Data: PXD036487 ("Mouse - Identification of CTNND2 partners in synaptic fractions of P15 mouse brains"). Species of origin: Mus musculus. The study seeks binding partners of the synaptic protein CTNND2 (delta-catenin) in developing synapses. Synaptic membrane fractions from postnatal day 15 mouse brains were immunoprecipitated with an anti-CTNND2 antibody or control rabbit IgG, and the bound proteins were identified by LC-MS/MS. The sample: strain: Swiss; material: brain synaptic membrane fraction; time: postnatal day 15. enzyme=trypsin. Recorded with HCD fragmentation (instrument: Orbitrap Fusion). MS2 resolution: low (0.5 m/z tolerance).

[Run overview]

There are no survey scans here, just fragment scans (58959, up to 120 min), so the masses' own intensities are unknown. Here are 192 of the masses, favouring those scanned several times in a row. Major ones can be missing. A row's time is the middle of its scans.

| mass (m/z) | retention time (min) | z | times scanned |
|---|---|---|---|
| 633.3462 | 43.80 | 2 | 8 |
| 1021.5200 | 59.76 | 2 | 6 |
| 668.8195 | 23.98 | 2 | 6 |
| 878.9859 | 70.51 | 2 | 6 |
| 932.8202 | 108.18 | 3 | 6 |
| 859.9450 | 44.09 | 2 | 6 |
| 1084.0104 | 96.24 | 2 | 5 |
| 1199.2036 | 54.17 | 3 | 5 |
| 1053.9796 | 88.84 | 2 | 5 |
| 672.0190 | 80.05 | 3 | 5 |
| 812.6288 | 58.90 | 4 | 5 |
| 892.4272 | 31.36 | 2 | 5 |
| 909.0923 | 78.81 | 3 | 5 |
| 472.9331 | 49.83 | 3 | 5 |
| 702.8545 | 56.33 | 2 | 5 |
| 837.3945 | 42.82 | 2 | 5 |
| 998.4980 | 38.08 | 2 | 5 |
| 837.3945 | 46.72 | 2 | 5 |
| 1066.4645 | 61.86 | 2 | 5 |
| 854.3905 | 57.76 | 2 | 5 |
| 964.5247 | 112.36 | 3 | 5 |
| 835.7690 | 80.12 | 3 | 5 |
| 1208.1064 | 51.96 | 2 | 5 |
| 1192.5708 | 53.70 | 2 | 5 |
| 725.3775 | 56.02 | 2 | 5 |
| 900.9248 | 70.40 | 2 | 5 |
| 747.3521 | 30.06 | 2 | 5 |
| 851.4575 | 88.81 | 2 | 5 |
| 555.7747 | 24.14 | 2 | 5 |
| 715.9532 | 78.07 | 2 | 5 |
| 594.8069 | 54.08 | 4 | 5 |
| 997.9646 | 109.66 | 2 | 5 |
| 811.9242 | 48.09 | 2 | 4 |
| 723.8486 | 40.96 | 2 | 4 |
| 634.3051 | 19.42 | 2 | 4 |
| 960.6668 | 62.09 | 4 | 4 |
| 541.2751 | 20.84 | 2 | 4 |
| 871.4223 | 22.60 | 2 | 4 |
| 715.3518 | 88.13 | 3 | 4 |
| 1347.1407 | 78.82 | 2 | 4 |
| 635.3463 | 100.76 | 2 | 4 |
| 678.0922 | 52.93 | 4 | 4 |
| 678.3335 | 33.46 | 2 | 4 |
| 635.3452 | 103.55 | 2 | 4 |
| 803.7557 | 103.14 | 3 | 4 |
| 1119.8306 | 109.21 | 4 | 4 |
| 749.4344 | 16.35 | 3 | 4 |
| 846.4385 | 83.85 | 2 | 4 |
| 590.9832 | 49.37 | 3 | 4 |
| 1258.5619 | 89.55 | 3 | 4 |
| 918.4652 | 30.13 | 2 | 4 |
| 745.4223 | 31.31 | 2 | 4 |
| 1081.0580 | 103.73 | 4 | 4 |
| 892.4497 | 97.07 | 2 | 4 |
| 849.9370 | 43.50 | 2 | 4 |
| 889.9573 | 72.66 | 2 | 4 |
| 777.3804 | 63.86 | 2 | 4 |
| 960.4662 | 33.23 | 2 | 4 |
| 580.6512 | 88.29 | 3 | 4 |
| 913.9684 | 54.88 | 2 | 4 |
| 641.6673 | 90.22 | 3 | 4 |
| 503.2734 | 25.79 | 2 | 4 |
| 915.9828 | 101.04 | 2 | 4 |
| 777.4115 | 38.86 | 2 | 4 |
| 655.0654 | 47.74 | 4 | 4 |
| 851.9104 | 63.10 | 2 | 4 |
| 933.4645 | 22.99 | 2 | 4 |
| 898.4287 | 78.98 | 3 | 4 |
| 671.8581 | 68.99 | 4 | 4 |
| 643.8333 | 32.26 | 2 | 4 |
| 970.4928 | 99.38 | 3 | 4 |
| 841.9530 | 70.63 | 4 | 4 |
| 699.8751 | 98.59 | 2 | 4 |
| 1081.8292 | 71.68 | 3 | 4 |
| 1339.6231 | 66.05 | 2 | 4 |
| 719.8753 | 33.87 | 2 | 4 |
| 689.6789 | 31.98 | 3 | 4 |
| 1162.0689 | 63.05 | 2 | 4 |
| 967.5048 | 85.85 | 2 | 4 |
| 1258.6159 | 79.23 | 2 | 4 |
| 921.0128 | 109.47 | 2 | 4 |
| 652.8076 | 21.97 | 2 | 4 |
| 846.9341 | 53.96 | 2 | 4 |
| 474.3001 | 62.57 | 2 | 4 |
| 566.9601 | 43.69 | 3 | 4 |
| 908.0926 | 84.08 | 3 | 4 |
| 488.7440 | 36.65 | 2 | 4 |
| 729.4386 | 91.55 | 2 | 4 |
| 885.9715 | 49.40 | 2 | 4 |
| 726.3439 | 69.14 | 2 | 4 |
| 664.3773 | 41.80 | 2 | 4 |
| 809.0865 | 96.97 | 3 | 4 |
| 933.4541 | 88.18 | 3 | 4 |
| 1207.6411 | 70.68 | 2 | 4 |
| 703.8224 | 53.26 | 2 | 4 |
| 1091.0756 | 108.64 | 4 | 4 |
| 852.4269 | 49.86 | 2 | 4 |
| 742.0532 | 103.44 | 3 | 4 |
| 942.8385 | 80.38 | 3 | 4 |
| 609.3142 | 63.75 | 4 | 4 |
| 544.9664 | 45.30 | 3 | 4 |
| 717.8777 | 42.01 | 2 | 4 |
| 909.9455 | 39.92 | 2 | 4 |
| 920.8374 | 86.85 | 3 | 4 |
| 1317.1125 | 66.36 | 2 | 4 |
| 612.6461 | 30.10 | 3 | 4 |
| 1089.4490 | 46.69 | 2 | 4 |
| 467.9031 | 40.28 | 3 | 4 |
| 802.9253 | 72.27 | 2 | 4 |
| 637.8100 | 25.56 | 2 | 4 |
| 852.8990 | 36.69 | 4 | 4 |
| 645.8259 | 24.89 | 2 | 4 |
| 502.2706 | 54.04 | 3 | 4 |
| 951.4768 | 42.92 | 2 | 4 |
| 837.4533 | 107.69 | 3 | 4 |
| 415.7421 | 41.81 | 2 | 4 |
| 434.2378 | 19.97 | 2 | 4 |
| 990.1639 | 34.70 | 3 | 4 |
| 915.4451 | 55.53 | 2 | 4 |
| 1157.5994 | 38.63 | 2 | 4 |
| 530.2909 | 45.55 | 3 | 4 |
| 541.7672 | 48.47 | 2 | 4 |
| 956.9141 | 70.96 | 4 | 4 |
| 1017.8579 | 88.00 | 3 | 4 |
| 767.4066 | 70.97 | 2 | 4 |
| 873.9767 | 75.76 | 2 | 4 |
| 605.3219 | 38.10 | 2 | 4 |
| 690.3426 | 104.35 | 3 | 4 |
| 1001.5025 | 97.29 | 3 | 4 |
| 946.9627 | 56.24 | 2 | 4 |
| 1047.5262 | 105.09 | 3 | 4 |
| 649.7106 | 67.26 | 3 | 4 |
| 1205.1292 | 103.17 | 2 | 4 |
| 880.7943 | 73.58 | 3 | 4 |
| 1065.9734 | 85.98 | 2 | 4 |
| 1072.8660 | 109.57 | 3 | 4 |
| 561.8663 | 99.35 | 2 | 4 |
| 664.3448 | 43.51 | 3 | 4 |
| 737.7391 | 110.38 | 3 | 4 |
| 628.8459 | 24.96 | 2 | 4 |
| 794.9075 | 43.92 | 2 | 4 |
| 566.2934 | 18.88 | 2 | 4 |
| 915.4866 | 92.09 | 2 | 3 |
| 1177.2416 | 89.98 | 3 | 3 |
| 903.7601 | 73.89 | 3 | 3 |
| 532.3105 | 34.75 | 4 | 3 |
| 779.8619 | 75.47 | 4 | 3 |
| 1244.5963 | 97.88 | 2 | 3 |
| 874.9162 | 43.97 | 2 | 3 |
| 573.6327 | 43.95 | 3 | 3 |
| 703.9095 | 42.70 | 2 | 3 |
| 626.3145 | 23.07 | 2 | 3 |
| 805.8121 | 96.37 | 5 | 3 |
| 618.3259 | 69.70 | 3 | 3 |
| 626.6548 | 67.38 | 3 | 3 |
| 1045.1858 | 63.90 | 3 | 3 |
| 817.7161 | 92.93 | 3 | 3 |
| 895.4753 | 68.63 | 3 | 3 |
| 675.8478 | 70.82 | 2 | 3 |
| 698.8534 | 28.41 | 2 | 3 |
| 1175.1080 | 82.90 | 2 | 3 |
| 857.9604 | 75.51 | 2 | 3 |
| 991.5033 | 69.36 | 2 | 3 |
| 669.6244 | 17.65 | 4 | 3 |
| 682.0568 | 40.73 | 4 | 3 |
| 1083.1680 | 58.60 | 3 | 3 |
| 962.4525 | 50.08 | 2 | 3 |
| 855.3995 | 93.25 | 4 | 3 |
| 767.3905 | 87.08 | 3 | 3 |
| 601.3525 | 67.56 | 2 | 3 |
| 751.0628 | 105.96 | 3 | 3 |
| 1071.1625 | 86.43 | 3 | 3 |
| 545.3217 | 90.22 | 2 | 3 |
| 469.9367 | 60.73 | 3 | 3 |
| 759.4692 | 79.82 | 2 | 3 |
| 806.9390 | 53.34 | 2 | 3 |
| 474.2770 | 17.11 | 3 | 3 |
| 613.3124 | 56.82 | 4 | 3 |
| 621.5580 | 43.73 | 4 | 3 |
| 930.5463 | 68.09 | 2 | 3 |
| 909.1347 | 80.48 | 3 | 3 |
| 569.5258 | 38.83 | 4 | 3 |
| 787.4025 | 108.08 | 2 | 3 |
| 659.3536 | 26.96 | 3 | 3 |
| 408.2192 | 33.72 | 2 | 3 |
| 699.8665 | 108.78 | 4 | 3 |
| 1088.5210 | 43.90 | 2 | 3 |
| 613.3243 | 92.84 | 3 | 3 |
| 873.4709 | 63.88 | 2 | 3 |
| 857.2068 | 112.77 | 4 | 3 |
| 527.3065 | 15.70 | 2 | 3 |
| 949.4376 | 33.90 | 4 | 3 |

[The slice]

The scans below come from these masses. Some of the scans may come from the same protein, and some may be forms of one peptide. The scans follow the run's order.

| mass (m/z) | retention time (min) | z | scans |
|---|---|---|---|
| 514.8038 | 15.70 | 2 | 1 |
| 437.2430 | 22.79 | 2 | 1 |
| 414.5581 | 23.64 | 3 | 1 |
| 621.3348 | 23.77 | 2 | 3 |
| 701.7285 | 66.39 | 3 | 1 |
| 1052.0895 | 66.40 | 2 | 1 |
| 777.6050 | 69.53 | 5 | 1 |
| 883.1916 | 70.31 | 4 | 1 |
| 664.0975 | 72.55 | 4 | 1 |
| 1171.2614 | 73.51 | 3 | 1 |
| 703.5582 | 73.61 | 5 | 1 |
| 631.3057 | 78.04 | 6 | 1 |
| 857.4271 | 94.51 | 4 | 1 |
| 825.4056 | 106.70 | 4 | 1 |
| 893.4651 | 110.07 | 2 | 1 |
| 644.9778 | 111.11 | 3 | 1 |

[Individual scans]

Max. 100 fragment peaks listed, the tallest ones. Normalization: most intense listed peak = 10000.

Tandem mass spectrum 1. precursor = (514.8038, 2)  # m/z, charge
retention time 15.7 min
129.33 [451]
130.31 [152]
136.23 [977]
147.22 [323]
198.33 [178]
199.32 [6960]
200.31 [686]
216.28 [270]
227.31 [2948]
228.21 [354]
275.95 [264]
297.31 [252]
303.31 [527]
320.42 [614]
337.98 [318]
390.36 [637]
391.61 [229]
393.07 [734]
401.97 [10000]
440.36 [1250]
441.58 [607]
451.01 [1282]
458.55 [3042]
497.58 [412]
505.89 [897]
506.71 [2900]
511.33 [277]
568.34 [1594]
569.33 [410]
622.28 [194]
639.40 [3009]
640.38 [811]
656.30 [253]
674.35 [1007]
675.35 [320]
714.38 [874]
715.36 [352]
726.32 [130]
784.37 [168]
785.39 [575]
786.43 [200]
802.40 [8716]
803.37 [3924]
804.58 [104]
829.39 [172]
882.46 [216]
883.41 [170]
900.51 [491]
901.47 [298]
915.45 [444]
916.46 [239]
Possible peptides:
* LIYAQHRK 99%
Source protein: WD repeat-containing protein 81 (Wdr81, Q5ND34)
Peaks accounted for:
m/z 401.97: y6++
m/z 802.40: y6
m/z 199.32: a2
m/z 803.37: y6 isotope
m/z 458.55: y7++
m/z 639.40: y5
m/z 227.31: b2
m/z 506.71: precursor-NH3++
m/z 568.34: y4
m/z 440.36: y3
m/z 136.23: immonium Y
m/z 505.89: precursor-H2O++
m/z 640.38: y5 isotope
m/z 390.36: b3
m/z 320.42: y5++
m/z 785.39: y6-NH3
m/z 303.31: y2
m/z 569.33: y4 isotope
m/z 147.22: y1
m/z 882.46: b7
m/z 786.43: y6-NH3 isotope

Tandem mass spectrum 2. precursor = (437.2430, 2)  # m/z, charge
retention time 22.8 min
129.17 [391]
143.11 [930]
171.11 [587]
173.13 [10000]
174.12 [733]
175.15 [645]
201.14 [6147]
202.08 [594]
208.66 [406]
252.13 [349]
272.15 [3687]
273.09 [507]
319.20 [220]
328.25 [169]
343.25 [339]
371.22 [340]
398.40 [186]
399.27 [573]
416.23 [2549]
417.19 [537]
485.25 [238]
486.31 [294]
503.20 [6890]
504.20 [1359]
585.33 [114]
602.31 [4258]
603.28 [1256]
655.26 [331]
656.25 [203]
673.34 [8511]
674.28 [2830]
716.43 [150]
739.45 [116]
Possible peptides:
* SLAVSPSGR 99%
Source protein: WD repeat-containing protein 81 (Wdr81, Q5ND34)
Peaks accounted for:
m/z 173.13: a2
m/z 673.34: y7
m/z 503.20: y5
m/z 201.14: b2
m/z 602.31: y6
m/z 272.15: b3
m/z 674.28: y7 isotope
m/z 416.23: y4
m/z 504.20: y5 isotope
m/z 603.28: y6 isotope
m/z 175.15: y1
m/z 399.27: y4-NH3
m/z 417.19: y4 isotope
m/z 208.66: y4++
m/z 252.13: y5++
m/z 371.22: b4
m/z 343.25: a4
m/z 655.26: y7-H2O
m/z 486.31: y5-NH3
m/z 485.25: y5-H2O
m/z 319.20: y3
m/z 585.33: y6-NH3

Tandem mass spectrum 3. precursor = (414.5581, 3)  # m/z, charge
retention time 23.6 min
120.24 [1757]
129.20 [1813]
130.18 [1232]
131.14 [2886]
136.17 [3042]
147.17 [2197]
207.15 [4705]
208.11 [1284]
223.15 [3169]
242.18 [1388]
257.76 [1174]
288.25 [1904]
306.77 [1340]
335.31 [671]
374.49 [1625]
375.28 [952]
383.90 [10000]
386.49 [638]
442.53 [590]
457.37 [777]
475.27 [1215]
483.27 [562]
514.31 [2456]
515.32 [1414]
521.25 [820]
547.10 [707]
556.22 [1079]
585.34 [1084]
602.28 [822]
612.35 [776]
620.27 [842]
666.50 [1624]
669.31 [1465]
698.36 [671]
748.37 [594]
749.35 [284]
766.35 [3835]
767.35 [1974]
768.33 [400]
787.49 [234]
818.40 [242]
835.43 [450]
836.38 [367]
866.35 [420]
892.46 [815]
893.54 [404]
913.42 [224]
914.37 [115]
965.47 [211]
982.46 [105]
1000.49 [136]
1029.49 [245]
Possible peptides:
* LQSFPGHTGAVK 99%
Source protein: WD repeat-containing protein 81 (Wdr81, Q5ND34)
Peaks accounted for:
m/z 383.90: y8++
m/z 766.35: y8
m/z 147.17: y1
m/z 669.31: y7
m/z 242.18: b2
m/z 306.77: y6++ or b6-H2O++
m/z 475.27: y5
m/z 612.35: y6
m/z 335.31: y7++
m/z 748.37: y8-H2O
m/z 913.42: y9
m/z 1000.49: y10
m/z 914.37: y9 isotope
m/z 982.46: y10-H2O

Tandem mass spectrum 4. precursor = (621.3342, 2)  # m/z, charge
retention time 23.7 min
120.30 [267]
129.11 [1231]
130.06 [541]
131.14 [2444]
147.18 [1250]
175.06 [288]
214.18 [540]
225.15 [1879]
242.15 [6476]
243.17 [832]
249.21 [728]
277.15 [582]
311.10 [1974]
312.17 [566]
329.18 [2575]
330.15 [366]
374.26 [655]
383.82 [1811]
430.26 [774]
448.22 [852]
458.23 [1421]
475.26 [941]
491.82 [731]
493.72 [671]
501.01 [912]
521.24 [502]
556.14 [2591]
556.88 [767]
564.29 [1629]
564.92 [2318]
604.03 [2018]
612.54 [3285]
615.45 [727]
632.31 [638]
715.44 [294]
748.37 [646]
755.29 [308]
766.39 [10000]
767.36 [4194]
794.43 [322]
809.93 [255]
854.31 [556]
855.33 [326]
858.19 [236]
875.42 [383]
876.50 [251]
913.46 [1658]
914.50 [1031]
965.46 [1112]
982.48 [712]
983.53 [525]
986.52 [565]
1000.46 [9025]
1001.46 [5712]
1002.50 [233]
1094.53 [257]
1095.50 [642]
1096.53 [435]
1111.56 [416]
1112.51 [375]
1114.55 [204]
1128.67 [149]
The same neutral mass as scan 3, in a different charge state and at about the same time. Recurring here: scan 3's b2, y1, y5, y8, y8++, y9 and y10.
Possible peptides:
* LQSFPGHTGAVK 99%
Source protein: WD repeat-containing protein 81 (Wdr81, Q5ND34)
Peaks accounted for:
m/z 766.39: y8
m/z 1000.46: y10
m/z 242.15: b2
m/z 1001.46: y10 isotope
m/z 612.54: precursor-H2O++
m/z 556.14: b5-NH3 or y11-H2O++
m/z 329.18: b3
m/z 564.92: y11++
m/z 311.10: b3-H2O
m/z 225.15: b2-NH3
m/z 383.82: y8++
m/z 913.46: y9
m/z 458.23: b4-H2O or y5-NH3
m/z 147.18: y1
m/z 129.11: y1-H2O
m/z 914.50: y9 isotope
m/z 475.26: y5
m/z 501.01: y10++
m/z 448.22: a4
m/z 982.48: y10-H2O
m/z 374.26: y4
m/z 748.37: y8-H2O
m/z 1095.50: b11
m/z 214.18: a2
m/z 1096.53: b11 isotope
m/z 1111.56: y11-NH3
m/z 1128.67: y11

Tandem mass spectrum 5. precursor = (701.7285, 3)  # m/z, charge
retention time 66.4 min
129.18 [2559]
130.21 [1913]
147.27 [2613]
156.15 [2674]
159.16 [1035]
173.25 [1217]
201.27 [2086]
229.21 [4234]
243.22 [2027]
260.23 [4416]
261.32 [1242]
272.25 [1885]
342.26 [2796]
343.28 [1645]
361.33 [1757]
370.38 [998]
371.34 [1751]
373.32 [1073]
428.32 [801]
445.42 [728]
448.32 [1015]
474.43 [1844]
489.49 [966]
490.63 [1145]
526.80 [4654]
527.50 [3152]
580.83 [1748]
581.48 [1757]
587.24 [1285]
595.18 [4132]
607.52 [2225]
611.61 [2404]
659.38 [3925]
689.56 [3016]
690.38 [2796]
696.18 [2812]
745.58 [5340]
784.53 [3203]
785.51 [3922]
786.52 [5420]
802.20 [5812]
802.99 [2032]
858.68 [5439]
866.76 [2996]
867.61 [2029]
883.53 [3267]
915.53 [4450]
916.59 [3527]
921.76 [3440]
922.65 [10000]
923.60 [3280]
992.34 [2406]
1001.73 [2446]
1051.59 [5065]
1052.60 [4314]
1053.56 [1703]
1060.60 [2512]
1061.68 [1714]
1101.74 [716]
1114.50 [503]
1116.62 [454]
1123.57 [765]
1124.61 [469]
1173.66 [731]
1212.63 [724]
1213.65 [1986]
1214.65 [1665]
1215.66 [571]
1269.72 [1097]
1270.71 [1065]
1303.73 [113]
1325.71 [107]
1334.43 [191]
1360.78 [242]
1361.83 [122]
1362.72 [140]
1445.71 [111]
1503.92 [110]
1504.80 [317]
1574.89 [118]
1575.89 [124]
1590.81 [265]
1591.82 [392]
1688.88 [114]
Possible peptides:
* TGLVLRGWPAHEGDILQIK 99%
Source protein: WD repeat-containing protein 81 (Wdr81, Q5ND34)
Peaks accounted for:
m/z 922.65: b17++
m/z 802.20: b15++
m/z 858.68: b16++
m/z 786.52: y7
m/z 745.58: b14++
m/z 1051.59: b10
m/z 526.80: y9++ or b10++
m/z 915.53: y8
m/z 260.23: y2
m/z 595.18: b11++
m/z 659.38: b12++
m/z 883.53: b8
m/z 147.27: y1
m/z 129.18: y1-H2O
m/z 1001.73: y18++
m/z 611.61: y16+++
m/z 243.22: y2-NH3
m/z 272.25: b3
m/z 371.34: b4
m/z 490.63: b9++
m/z 159.16: immonium W
m/z 1123.57: y10
m/z 1124.61: y10 isotope

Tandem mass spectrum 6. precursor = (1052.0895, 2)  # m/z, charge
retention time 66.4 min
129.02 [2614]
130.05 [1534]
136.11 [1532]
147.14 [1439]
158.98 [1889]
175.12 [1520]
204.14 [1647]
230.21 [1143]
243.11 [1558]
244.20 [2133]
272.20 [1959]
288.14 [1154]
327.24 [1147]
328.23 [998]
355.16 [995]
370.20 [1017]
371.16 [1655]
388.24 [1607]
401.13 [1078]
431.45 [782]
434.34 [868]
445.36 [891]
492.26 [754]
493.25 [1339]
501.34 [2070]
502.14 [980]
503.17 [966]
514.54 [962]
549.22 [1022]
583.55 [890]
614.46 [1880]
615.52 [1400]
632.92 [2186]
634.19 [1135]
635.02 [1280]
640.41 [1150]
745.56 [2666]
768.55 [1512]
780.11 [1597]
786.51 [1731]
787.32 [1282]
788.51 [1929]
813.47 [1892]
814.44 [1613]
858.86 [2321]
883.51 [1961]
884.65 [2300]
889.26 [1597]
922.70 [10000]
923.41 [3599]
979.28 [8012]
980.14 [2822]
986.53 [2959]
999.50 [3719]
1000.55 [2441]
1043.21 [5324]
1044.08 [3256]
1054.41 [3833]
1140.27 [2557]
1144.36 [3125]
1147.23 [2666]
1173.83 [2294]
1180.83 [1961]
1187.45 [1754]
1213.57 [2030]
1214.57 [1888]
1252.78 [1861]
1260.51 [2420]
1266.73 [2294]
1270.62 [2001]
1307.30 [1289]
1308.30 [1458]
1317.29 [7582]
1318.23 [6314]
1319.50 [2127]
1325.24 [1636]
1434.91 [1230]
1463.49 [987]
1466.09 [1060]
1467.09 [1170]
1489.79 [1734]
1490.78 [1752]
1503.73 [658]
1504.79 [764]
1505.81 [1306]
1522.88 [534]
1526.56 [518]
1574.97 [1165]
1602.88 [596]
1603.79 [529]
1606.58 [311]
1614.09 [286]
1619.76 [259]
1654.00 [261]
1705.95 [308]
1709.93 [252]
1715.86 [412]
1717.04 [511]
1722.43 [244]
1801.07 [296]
Same neutral mass as scan 5, in a different charge state and at about the same time. The peaks in common include scan 5's b3, b4, b8, b14++, b17++, y1 and y7.
Possible peptides:
* TGLVLRGWPAHEGDILQIK 95%
Source protein: WD repeat-containing protein 81 (Wdr81, Q5ND34)
Peaks accounted for:
m/z 922.70: b17++
m/z 979.28: b18++
m/z 1043.21: precursor-H2O++
m/z 745.56: b14++
m/z 129.02: y1-H2O
m/z 244.20: a3
m/z 501.34: y4
m/z 883.51: b8
m/z 272.20: b3
m/z 614.46: y5
m/z 1490.78: b14 isotope
m/z 1489.79: b14
m/z 786.51: y7
m/z 371.16: b4
m/z 388.24: y3
m/z 243.11: y2-NH3
m/z 768.55: y7-H2O
m/z 147.14: y1
m/z 640.41: b6
m/z 370.20: y3-H2O
m/z 1619.76: y14

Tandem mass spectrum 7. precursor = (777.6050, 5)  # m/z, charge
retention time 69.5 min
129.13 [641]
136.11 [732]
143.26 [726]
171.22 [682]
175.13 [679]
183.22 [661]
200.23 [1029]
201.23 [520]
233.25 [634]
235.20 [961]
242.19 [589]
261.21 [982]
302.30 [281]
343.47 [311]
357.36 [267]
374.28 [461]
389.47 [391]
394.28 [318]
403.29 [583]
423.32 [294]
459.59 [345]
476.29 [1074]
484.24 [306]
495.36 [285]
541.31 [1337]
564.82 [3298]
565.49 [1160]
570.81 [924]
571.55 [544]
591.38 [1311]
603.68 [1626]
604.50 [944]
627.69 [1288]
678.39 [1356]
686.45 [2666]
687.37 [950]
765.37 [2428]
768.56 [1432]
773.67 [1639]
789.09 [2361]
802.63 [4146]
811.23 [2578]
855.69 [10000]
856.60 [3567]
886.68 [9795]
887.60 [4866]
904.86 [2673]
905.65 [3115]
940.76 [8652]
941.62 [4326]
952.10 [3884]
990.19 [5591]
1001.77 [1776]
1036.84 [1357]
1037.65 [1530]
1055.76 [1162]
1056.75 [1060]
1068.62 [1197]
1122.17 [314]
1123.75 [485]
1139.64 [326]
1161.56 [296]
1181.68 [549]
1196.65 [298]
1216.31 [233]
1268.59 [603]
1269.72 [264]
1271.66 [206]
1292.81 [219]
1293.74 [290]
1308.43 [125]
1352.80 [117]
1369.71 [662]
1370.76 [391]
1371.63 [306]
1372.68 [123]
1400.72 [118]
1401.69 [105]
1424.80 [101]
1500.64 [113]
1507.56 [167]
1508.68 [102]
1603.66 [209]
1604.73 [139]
Possible peptides:
* TLRTVDPSDSRVPLTAVAVMPAPHTSITMASSDSTLR at M+3 99%
Source protein: WD repeat-containing protein 81 (Wdr81, Q5ND34)
Peaks accounted for:
m/z 855.69: b16++
m/z 886.68: y17++
m/z 940.76: b18++
m/z 990.19: b19++
m/z 802.63: y15++
m/z 952.10: y18++
m/z 904.86: b17++
m/z 686.45: b6
m/z 811.23: b15-H2O++
m/z 765.37: y7
m/z 1001.77: y19++
m/z 773.67: precursor-H2O^5
m/z 1036.84: y20++
m/z 678.39: y6
m/z 591.38: y5
m/z 627.69: b18+++
m/z 1068.62: y10
m/z 1055.76: b20++
m/z 476.29: y4
m/z 687.37: b6 isotope
m/z 175.13: y1
m/z 1369.71: y13
m/z 1268.59: y12
m/z 1181.68: y11
m/z 571.55: b5
m/z 1370.76: y13 isotope
m/z 389.47: y3
m/z 1139.64: b22++
m/z 1122.17: y22++
m/z 1269.72: y12 isotope
m/z 1603.66: y15
m/z 1604.73: y15 isotope
m/z 1424.80: b13

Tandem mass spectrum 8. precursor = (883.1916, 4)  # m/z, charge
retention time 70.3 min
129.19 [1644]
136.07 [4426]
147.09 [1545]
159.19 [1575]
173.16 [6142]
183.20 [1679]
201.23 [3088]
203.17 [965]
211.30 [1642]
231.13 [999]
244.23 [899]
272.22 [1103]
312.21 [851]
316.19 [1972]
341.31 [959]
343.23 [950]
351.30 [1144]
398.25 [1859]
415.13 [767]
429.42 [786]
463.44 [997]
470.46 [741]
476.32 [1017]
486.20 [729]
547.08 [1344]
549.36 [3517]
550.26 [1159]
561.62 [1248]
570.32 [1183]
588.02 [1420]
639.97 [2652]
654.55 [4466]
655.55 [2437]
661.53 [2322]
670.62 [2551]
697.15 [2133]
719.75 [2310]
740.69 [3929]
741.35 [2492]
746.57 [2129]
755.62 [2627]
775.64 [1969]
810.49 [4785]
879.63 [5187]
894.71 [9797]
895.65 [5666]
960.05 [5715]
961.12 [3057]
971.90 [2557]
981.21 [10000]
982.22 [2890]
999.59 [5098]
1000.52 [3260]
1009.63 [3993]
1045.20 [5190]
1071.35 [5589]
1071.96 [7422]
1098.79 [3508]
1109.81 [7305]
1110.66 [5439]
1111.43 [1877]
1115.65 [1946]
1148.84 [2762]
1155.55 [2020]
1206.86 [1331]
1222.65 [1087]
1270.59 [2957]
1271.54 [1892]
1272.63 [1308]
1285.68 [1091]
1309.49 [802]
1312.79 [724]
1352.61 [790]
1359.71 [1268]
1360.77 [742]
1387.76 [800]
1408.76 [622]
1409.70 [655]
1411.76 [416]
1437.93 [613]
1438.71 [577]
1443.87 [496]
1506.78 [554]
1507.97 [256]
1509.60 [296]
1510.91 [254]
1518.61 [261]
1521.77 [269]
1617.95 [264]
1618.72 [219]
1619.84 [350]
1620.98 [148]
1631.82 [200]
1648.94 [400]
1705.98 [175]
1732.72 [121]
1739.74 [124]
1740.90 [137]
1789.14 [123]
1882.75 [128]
Possible peptides:
* TVDPSDSRVPLTAVAVMPAPHTSITM(ox)ASSDSTLR at M+3 85%
Source protein: WD repeat-containing protein 81 (Wdr81, Q5ND34)
Peaks accounted for:
m/z 894.71: y17++
m/z 1071.96: b21++
m/z 1109.81: y32+++
m/z 173.16: a2
m/z 960.05: y18++
m/z 1045.20: y20++
m/z 810.49: y15++
m/z 1009.63: y19++
m/z 201.23: b2
m/z 755.62: b15++
m/z 971.90: y28+++
m/z 670.62: b13++
m/z 719.75: b14++
m/z 697.15: y20+++
m/z 316.19: b3
m/z 183.20: b2-H2O
m/z 1285.68: y25++
m/z 476.32: y4
m/z 1619.84: y15
m/z 1509.60: b15
m/z 1620.98: y15 isotope

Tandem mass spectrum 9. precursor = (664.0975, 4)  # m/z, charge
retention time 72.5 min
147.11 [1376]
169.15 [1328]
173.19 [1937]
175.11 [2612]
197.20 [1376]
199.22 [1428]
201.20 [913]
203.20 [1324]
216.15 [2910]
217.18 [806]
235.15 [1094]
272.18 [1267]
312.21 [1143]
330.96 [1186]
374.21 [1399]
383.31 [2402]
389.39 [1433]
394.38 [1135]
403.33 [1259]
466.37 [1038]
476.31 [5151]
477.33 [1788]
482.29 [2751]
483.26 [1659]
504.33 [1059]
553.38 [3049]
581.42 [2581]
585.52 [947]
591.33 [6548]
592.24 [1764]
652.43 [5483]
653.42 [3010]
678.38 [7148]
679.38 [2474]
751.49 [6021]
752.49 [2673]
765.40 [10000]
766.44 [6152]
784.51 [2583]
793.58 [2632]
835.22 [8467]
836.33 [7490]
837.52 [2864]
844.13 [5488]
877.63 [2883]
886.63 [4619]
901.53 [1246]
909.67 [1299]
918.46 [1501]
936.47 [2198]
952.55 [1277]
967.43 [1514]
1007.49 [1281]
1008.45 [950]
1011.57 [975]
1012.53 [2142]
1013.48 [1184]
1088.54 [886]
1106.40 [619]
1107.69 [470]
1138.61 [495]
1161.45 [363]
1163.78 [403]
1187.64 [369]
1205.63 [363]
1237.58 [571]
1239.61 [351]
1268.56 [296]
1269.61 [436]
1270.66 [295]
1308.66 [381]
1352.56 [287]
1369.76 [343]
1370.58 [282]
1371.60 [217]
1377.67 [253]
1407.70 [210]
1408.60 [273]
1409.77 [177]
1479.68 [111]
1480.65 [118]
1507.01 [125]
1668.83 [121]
Possible peptides:
* VPLTAVAVMPAPHTSITMASSDSTLR 99%
Source protein: WD repeat-containing protein 81 (Wdr81, Q5ND34)
Peaks accounted for:
m/z 765.40: y7
m/z 835.22: b17-H2O++
m/z 678.38: y6
m/z 591.33: y5
m/z 766.44: y7 isotope
m/z 751.49: b8
m/z 844.13: b17++
m/z 652.43: b7
m/z 476.31: y4
m/z 886.63: y17++
m/z 653.42: b7 isotope
m/z 877.63: y17-H2O++
m/z 482.29: b5
m/z 752.49: b8 isotope
m/z 793.58: b16++ or y15-H2O++
m/z 175.11: y1
m/z 784.51: b16-H2O++
m/z 581.42: b6
m/z 679.38: y6 isotope
m/z 383.31: a4 or y7++
m/z 477.33: y4 isotope
m/z 592.24: y5 isotope
m/z 967.43: y9
m/z 389.39: y3
m/z 197.20: b2
m/z 169.15: a2
m/z 909.67: b18++
m/z 1369.76: y13
m/z 1268.56: y12
m/z 1352.56: y13-NH3
m/z 1370.58: y13 isotope

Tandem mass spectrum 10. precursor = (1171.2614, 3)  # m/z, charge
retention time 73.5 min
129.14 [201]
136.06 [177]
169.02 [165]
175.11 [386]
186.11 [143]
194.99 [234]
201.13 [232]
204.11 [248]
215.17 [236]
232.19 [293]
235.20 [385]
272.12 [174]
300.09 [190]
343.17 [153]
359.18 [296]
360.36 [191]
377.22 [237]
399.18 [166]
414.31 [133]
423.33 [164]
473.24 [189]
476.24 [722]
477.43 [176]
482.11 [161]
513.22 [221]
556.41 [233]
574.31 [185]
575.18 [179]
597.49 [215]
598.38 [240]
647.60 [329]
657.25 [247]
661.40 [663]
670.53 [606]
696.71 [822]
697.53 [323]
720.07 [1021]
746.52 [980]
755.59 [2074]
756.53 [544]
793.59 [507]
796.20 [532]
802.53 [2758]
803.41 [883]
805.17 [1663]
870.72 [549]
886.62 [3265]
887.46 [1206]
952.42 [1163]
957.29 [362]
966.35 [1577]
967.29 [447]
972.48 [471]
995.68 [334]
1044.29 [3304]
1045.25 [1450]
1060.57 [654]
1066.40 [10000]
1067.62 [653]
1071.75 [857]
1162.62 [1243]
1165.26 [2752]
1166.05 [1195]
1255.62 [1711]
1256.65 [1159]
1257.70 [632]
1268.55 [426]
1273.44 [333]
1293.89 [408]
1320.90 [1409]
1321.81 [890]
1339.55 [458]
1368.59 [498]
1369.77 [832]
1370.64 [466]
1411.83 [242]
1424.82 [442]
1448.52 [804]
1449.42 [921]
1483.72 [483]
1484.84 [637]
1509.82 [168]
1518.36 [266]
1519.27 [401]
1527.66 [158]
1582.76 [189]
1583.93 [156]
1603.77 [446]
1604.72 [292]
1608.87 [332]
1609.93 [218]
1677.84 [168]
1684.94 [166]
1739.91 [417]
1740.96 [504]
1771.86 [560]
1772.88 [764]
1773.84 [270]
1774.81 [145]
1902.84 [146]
Possible peptides:
* TVDPSDSRVPLTAVAVMPAPHTSITMASSDSTLR at M+1 90%
Source protein: WD repeat-containing protein 81 (Wdr81, Q5ND34)
Peaks accounted for:
m/z 886.62: y17++
m/z 802.53: y15++
m/z 1165.26: precursor-H2O+++
m/z 755.59: b15++
m/z 805.17: b16++
m/z 966.35: y28+++
m/z 952.42: y18++
m/z 720.07: b14++
m/z 746.52: b15-H2O++
m/z 1071.75: b21++
m/z 1369.77: y13
m/z 1448.52: y28++
m/z 1772.88: y17 isotope
m/z 476.24: y4
m/z 670.53: b13++
m/z 1771.86: y17
m/z 870.72: b17++
m/z 1740.96: b17 isotope
m/z 1370.64: y13 isotope
m/z 1339.55: b13
m/z 1603.77: y15
m/z 1739.91: b17
m/z 175.11: y1
m/z 957.29: b9
m/z 1608.87: b16
m/z 1604.72: y15 isotope
m/z 1518.36: b30++
m/z 201.13: b2
m/z 1609.93: b16 isotope
m/z 477.43: y4 isotope
m/z 1509.82: b15
m/z 1902.84: y18

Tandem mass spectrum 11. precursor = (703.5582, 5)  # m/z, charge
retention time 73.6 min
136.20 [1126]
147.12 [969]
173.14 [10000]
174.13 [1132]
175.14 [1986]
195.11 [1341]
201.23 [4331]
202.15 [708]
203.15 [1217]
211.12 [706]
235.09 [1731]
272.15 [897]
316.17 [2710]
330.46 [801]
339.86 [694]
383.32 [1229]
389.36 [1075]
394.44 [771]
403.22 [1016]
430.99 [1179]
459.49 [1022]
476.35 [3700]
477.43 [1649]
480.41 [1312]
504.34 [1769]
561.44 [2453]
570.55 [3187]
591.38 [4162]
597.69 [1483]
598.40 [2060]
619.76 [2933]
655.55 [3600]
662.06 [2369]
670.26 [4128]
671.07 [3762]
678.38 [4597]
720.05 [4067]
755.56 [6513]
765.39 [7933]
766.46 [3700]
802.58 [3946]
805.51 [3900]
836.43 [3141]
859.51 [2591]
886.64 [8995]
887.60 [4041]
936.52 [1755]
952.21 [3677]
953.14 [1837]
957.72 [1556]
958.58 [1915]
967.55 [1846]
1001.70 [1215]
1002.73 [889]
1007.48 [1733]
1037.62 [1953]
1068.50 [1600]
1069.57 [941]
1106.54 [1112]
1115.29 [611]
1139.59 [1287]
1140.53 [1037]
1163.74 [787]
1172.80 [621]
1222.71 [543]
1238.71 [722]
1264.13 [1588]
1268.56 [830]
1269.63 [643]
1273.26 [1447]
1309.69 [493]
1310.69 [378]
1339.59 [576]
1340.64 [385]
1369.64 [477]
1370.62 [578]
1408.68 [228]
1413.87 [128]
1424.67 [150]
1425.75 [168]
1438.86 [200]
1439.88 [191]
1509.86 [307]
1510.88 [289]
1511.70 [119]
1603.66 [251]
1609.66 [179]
Possible peptides:
* TVDPSDSRVPLTAVAVMPAPHTSITMASSDSTLR at M+3 98%
Source protein: WD repeat-containing protein 81 (Wdr81, Q5ND34)
Peaks accounted for:
m/z 173.14: a2
m/z 886.64: y17++
m/z 765.39: y7
m/z 755.56: b15++
m/z 678.38: y6
m/z 201.23: b2
m/z 591.38: y5
m/z 670.26: b13++
m/z 720.05: b14++
m/z 802.58: y15++
m/z 476.35: y4
m/z 766.46: y7 isotope
m/z 952.21: y18++
m/z 836.43: y8
m/z 316.17: b3
m/z 175.14: y1
m/z 967.55: y9
m/z 1068.50: y10
m/z 195.11: y3++
m/z 383.32: y7++
m/z 1001.70: y19++
m/z 389.36: y3
m/z 1069.57: y10 isotope
m/z 1268.56: y12
m/z 339.86: y6++
m/z 1269.63: y12 isotope
m/z 1172.80: y23++
m/z 1339.59: b13
m/z 1369.64: y13
m/z 1340.64: b13 isotope
m/z 1509.86: b15
m/z 1510.88: b15 isotope
m/z 1438.86: b14
m/z 1439.88: b14 isotope

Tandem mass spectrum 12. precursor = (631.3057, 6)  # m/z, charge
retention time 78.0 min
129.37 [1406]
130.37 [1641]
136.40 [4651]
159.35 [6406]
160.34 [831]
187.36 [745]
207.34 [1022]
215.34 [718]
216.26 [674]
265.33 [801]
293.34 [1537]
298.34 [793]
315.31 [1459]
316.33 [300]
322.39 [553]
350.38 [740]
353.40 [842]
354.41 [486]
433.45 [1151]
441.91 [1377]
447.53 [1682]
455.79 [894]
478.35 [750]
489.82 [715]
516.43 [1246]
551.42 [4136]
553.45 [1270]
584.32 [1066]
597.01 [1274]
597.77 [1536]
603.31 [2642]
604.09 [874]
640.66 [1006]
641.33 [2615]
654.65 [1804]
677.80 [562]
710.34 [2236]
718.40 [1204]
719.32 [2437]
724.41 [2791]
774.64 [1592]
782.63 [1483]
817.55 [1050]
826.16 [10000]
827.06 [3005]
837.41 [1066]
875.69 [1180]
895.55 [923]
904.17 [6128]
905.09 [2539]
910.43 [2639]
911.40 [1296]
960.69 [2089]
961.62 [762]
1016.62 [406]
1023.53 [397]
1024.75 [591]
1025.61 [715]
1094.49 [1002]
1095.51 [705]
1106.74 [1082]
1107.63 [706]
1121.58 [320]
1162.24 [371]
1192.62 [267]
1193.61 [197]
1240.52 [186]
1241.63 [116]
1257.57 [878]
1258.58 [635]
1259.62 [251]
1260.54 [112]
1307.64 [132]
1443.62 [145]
Possible peptides:
* SAHGLSGNWLAYWQYEIGVSQQDAHFHFHQIR 99%
Source protein: WD repeat-containing protein 81 (Wdr81, Q5ND34)
Peaks accounted for:
m/z 826.16: y13++
m/z 904.17: y15++
m/z 136.40: immonium Y
m/z 724.41: b8
m/z 910.43: b9
m/z 960.69: y16++
m/z 654.65: y10++
m/z 782.63: y12++
m/z 911.40: b9 isotope
m/z 597.01: y9++
m/z 553.45: y4 or b6
m/z 718.40: y11++
m/z 875.69: y14++
m/z 1106.74: y18++ or y27+++
m/z 837.41: y6
m/z 1094.49: b11
m/z 455.79: b9++
m/z 1257.57: b12
m/z 353.40: b4
m/z 1095.51: b11 isotope
m/z 1258.58: b12 isotope
m/z 1023.53: b10
m/z 1121.58: y8
m/z 1192.62: y9
m/z 1193.61: y9 isotope
m/z 1443.62: b13
m/z 1307.64: y10

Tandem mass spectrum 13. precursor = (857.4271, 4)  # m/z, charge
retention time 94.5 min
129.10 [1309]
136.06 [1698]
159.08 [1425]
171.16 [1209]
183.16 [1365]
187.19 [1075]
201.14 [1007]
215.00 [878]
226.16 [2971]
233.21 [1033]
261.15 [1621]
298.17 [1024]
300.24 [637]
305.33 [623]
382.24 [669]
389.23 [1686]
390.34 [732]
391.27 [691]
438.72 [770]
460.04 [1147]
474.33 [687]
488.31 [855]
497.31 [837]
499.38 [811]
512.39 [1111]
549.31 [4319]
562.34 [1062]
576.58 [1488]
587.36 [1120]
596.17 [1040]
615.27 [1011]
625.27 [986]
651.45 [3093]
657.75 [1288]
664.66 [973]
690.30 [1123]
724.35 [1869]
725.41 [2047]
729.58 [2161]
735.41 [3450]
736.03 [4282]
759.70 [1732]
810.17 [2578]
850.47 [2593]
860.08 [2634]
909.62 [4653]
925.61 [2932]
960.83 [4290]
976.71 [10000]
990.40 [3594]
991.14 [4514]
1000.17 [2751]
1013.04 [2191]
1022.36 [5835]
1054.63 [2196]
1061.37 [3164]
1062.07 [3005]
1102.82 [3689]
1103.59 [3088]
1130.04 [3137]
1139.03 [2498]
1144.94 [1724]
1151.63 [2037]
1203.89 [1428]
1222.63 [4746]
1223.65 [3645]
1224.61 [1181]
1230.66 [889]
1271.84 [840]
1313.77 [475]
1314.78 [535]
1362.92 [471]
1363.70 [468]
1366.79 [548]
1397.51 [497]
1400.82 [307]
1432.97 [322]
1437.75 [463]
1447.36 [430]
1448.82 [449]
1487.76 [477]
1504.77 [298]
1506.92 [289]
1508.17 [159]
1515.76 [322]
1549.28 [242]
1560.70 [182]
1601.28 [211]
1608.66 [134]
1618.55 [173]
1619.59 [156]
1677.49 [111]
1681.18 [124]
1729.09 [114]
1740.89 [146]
Possible peptides:
* KSVFYVGQLEAPQYVVSCDGAVHVWDPFTGK 99%
Source protein: WD repeat-containing protein 81 (Wdr81, Q5ND34)
Peaks accounted for:
m/z 1222.63: b11
m/z 549.31: y5
m/z 736.03: y20+++
m/z 1102.82: y20++
m/z 1223.65: b11 isotope
m/z 990.40: y18++
m/z 1000.17: b18++
m/z 850.47: y7
m/z 810.17: y15++
m/z 1139.03: y21++
m/z 1054.63: y19++
m/z 1151.63: b10
m/z 724.35: b6 or b13++
m/z 759.70: y21+++
m/z 136.06: immonium Y
m/z 576.58: b10++
m/z 159.08: immonium W
m/z 129.10: y1-H2O
m/z 187.19: y2-NH3
m/z 298.17: b3-NH3
m/z 625.27: b5
m/z 1230.66: b23-H2O++
m/z 305.33: y3
m/z 1314.78: y24-H2O++
m/z 1313.77: y12

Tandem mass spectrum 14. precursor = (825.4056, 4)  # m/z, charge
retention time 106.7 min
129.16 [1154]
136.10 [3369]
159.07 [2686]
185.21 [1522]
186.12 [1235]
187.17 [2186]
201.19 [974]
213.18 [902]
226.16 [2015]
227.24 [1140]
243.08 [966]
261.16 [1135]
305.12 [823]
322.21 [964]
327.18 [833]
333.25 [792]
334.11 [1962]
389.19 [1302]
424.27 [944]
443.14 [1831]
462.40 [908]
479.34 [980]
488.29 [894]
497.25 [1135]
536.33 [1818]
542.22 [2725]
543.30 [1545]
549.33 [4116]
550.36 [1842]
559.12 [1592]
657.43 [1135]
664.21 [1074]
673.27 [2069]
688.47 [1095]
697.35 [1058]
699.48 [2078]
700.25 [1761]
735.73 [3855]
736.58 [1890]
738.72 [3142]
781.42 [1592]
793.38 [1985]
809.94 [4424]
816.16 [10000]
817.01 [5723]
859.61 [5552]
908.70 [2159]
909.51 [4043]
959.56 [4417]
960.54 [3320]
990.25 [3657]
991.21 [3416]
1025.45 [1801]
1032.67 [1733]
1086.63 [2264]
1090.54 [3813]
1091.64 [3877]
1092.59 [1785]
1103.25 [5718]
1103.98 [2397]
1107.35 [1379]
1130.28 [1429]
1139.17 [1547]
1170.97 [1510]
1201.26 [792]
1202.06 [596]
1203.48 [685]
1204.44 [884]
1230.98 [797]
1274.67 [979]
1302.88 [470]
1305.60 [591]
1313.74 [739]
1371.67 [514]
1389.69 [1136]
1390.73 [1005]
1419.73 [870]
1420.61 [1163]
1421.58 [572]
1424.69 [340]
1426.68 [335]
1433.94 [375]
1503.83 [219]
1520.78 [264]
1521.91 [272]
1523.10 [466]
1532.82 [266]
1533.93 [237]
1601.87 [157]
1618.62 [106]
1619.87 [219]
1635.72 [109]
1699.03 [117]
Compared with scan 13, the neutral mass is about 128.09 Da lighter. Shared peaks include that scan's y3, y5, y12, y15++, y18++, y20++ and y20+++. Shifted by that mass: that scan's b5 to 497.25 (b4 here).
Possible peptides:
* SVFYVGQLEAPQYVVSCDGAVHVWDPFTGK 99%
Source protein: WD repeat-containing protein 81 (Wdr81, Q5ND34)
Peaks accounted for:
m/z 1103.25: y20++
m/z 859.61: y16++
m/z 809.94: y15++
m/z 549.33: y5
m/z 735.73: y20+++
m/z 990.25: y18++
m/z 136.10: immonium Y
m/z 159.07: immonium W
m/z 1086.63: y9
m/z 187.17: b2
m/z 334.11: b3
m/z 550.36: y5 isotope
m/z 781.42: b7
m/z 1107.35: b21++
m/z 129.16: y1-H2O
m/z 497.25: b4
m/z 657.43: y12++
m/z 664.21: y6
m/z 479.34: b4-H2O
m/z 305.12: y3
m/z 1313.74: y12
m/z 1203.48: y22++
m/z 1302.88: b12-NH3
m/z 1618.62: y15

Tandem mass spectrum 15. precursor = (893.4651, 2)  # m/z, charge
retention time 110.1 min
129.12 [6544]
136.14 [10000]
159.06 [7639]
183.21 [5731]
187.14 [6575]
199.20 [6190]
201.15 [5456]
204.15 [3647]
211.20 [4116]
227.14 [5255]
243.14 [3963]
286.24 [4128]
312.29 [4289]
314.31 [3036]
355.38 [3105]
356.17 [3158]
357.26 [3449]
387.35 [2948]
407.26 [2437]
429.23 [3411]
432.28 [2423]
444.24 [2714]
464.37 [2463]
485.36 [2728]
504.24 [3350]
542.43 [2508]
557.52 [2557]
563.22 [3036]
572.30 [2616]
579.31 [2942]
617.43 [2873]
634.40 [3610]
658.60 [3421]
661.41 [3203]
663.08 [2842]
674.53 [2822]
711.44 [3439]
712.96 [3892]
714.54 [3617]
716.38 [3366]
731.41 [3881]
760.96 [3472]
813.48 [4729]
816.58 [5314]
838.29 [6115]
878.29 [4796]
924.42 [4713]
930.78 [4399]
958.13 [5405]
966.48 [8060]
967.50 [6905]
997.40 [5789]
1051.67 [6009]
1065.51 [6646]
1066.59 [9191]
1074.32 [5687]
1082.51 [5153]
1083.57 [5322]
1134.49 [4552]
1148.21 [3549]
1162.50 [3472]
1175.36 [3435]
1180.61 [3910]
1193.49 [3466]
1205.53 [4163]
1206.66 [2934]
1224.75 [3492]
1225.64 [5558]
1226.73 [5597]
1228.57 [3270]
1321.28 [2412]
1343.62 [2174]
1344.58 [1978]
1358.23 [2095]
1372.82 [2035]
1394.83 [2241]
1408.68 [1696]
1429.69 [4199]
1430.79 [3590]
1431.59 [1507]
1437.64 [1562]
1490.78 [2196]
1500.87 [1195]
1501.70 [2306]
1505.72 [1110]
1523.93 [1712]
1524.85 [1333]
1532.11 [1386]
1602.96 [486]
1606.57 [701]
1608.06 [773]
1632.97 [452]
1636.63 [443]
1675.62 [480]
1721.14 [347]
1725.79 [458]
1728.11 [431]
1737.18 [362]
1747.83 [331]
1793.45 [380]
Possible peptides:
* SVVAGFSSGFMVLLDTR 90%
Source protein: WD repeat-containing protein 81 (Wdr81, Q5ND34)
Peaks accounted for:
m/z 159.06: a2
m/z 187.14: b2
m/z 1051.67: y9
m/z 1225.64: y11
m/z 1429.69: y13
m/z 286.24: b3
m/z 1430.79: y13 isotope
m/z 357.26: b4
m/z 716.38: y6
m/z 504.24: y4
m/z 617.43: y5
m/z 1372.82: y12
m/z 1500.87: y14

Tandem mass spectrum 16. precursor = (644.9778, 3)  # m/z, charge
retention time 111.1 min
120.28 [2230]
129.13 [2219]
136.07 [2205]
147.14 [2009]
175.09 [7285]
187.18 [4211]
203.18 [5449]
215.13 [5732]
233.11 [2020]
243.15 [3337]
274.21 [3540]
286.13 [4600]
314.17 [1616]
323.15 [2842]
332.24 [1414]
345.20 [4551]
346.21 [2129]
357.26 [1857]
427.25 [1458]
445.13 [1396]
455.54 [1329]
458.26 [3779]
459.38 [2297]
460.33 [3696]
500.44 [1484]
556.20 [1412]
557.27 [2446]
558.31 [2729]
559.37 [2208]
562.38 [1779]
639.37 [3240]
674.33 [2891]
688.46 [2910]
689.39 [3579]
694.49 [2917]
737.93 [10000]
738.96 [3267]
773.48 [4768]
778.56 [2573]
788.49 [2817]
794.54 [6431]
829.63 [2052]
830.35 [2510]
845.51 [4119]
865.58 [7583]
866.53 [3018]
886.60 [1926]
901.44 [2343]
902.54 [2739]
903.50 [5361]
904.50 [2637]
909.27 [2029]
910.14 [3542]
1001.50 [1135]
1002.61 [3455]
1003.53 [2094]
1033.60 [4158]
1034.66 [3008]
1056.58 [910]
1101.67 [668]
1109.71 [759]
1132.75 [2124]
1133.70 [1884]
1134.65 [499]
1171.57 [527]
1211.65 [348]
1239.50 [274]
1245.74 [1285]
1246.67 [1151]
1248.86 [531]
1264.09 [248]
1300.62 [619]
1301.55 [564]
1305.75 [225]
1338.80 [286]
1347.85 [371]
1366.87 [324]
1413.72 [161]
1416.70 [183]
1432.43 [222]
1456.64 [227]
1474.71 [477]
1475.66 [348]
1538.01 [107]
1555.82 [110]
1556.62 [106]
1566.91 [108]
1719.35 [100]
Possible peptides:
* CVAALSSEDFFLSGSKDR at M+1 99%
Source protein: WD repeat-containing protein 81 (Wdr81, Q5ND34)
Peaks accounted for:
m/z 737.93: y13++
m/z 865.58: y16++
m/z 175.09: y1 or a2
m/z 794.54: y14++
m/z 203.18: b2
m/z 345.20: b4
m/z 458.26: b5
m/z 274.21: b3
m/z 694.49: y12++
m/z 830.35: y15++
m/z 120.28: immonium F
m/z 909.27: y8
m/z 562.38: y5
m/z 455.54: y8++
m/z 1056.58: y9
m/z 1300.62: y11
m/z 1301.55: y11 isotope
m/z 1171.57: y10
m/z 1474.71: y13
m/z 1475.66: y13 isotope
m/z 1456.64: y13-H2O

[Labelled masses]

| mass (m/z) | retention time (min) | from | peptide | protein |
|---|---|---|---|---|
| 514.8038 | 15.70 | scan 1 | LIYAQHRK | Wdr81 |
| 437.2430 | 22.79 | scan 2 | SLAVSPSGR | Wdr81 |
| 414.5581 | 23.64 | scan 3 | LQSFPGHTGAVK | Wdr81 |
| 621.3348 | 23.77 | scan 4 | LQSFPGHTGAVK | Wdr81 |
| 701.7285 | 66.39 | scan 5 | TGLVLRGWPAHEGDILQIK | Wdr81 |
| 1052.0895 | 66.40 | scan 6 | TGLVLRGWPAHEGDILQIK | Wdr81 |
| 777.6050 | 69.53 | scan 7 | TLRTVDPSDSRVPLTAVAVMPAPHTSITMASSDSTLR at M+3 | Wdr81 |
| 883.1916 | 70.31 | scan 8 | TVDPSDSRVPLTAVAVMPAPHTSITM(ox)ASSDSTLR at M+3 | Wdr81 |
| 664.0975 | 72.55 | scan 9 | VPLTAVAVMPAPHTSITMASSDSTLR | Wdr81 |
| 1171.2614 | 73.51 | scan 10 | TVDPSDSRVPLTAVAVMPAPHTSITMASSDSTLR at M+1 | Wdr81 |
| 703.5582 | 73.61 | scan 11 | TVDPSDSRVPLTAVAVMPAPHTSITMASSDSTLR at M+3 | Wdr81 |
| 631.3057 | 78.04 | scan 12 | SAHGLSGNWLAYWQYEIGVSQQDAHFHFHQIR | Wdr81 |
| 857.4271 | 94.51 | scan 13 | KSVFYVGQLEAPQYVVSCDGAVHVWDPFTGK | Wdr81 |
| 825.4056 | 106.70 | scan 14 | SVFYVGQLEAPQYVVSCDGAVHVWDPFTGK | Wdr81 |
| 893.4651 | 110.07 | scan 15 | SVVAGFSSGFMVLLDTR | Wdr81 |
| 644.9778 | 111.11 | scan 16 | CVAALSSEDFFLSGSKDR at M+1 | Wdr81 |

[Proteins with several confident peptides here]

- Scans 1, 2, 3, 4, 5, 6, 7, 8, 9, 10, 11, 12, 13, 14, 15 and 16: 12 peptides of WD repeat-containing protein 81 (Wdr81, Q5ND34). These scans cover residues 1602-1663, 1684-1758 and 1784-1828 of its 1934 residues.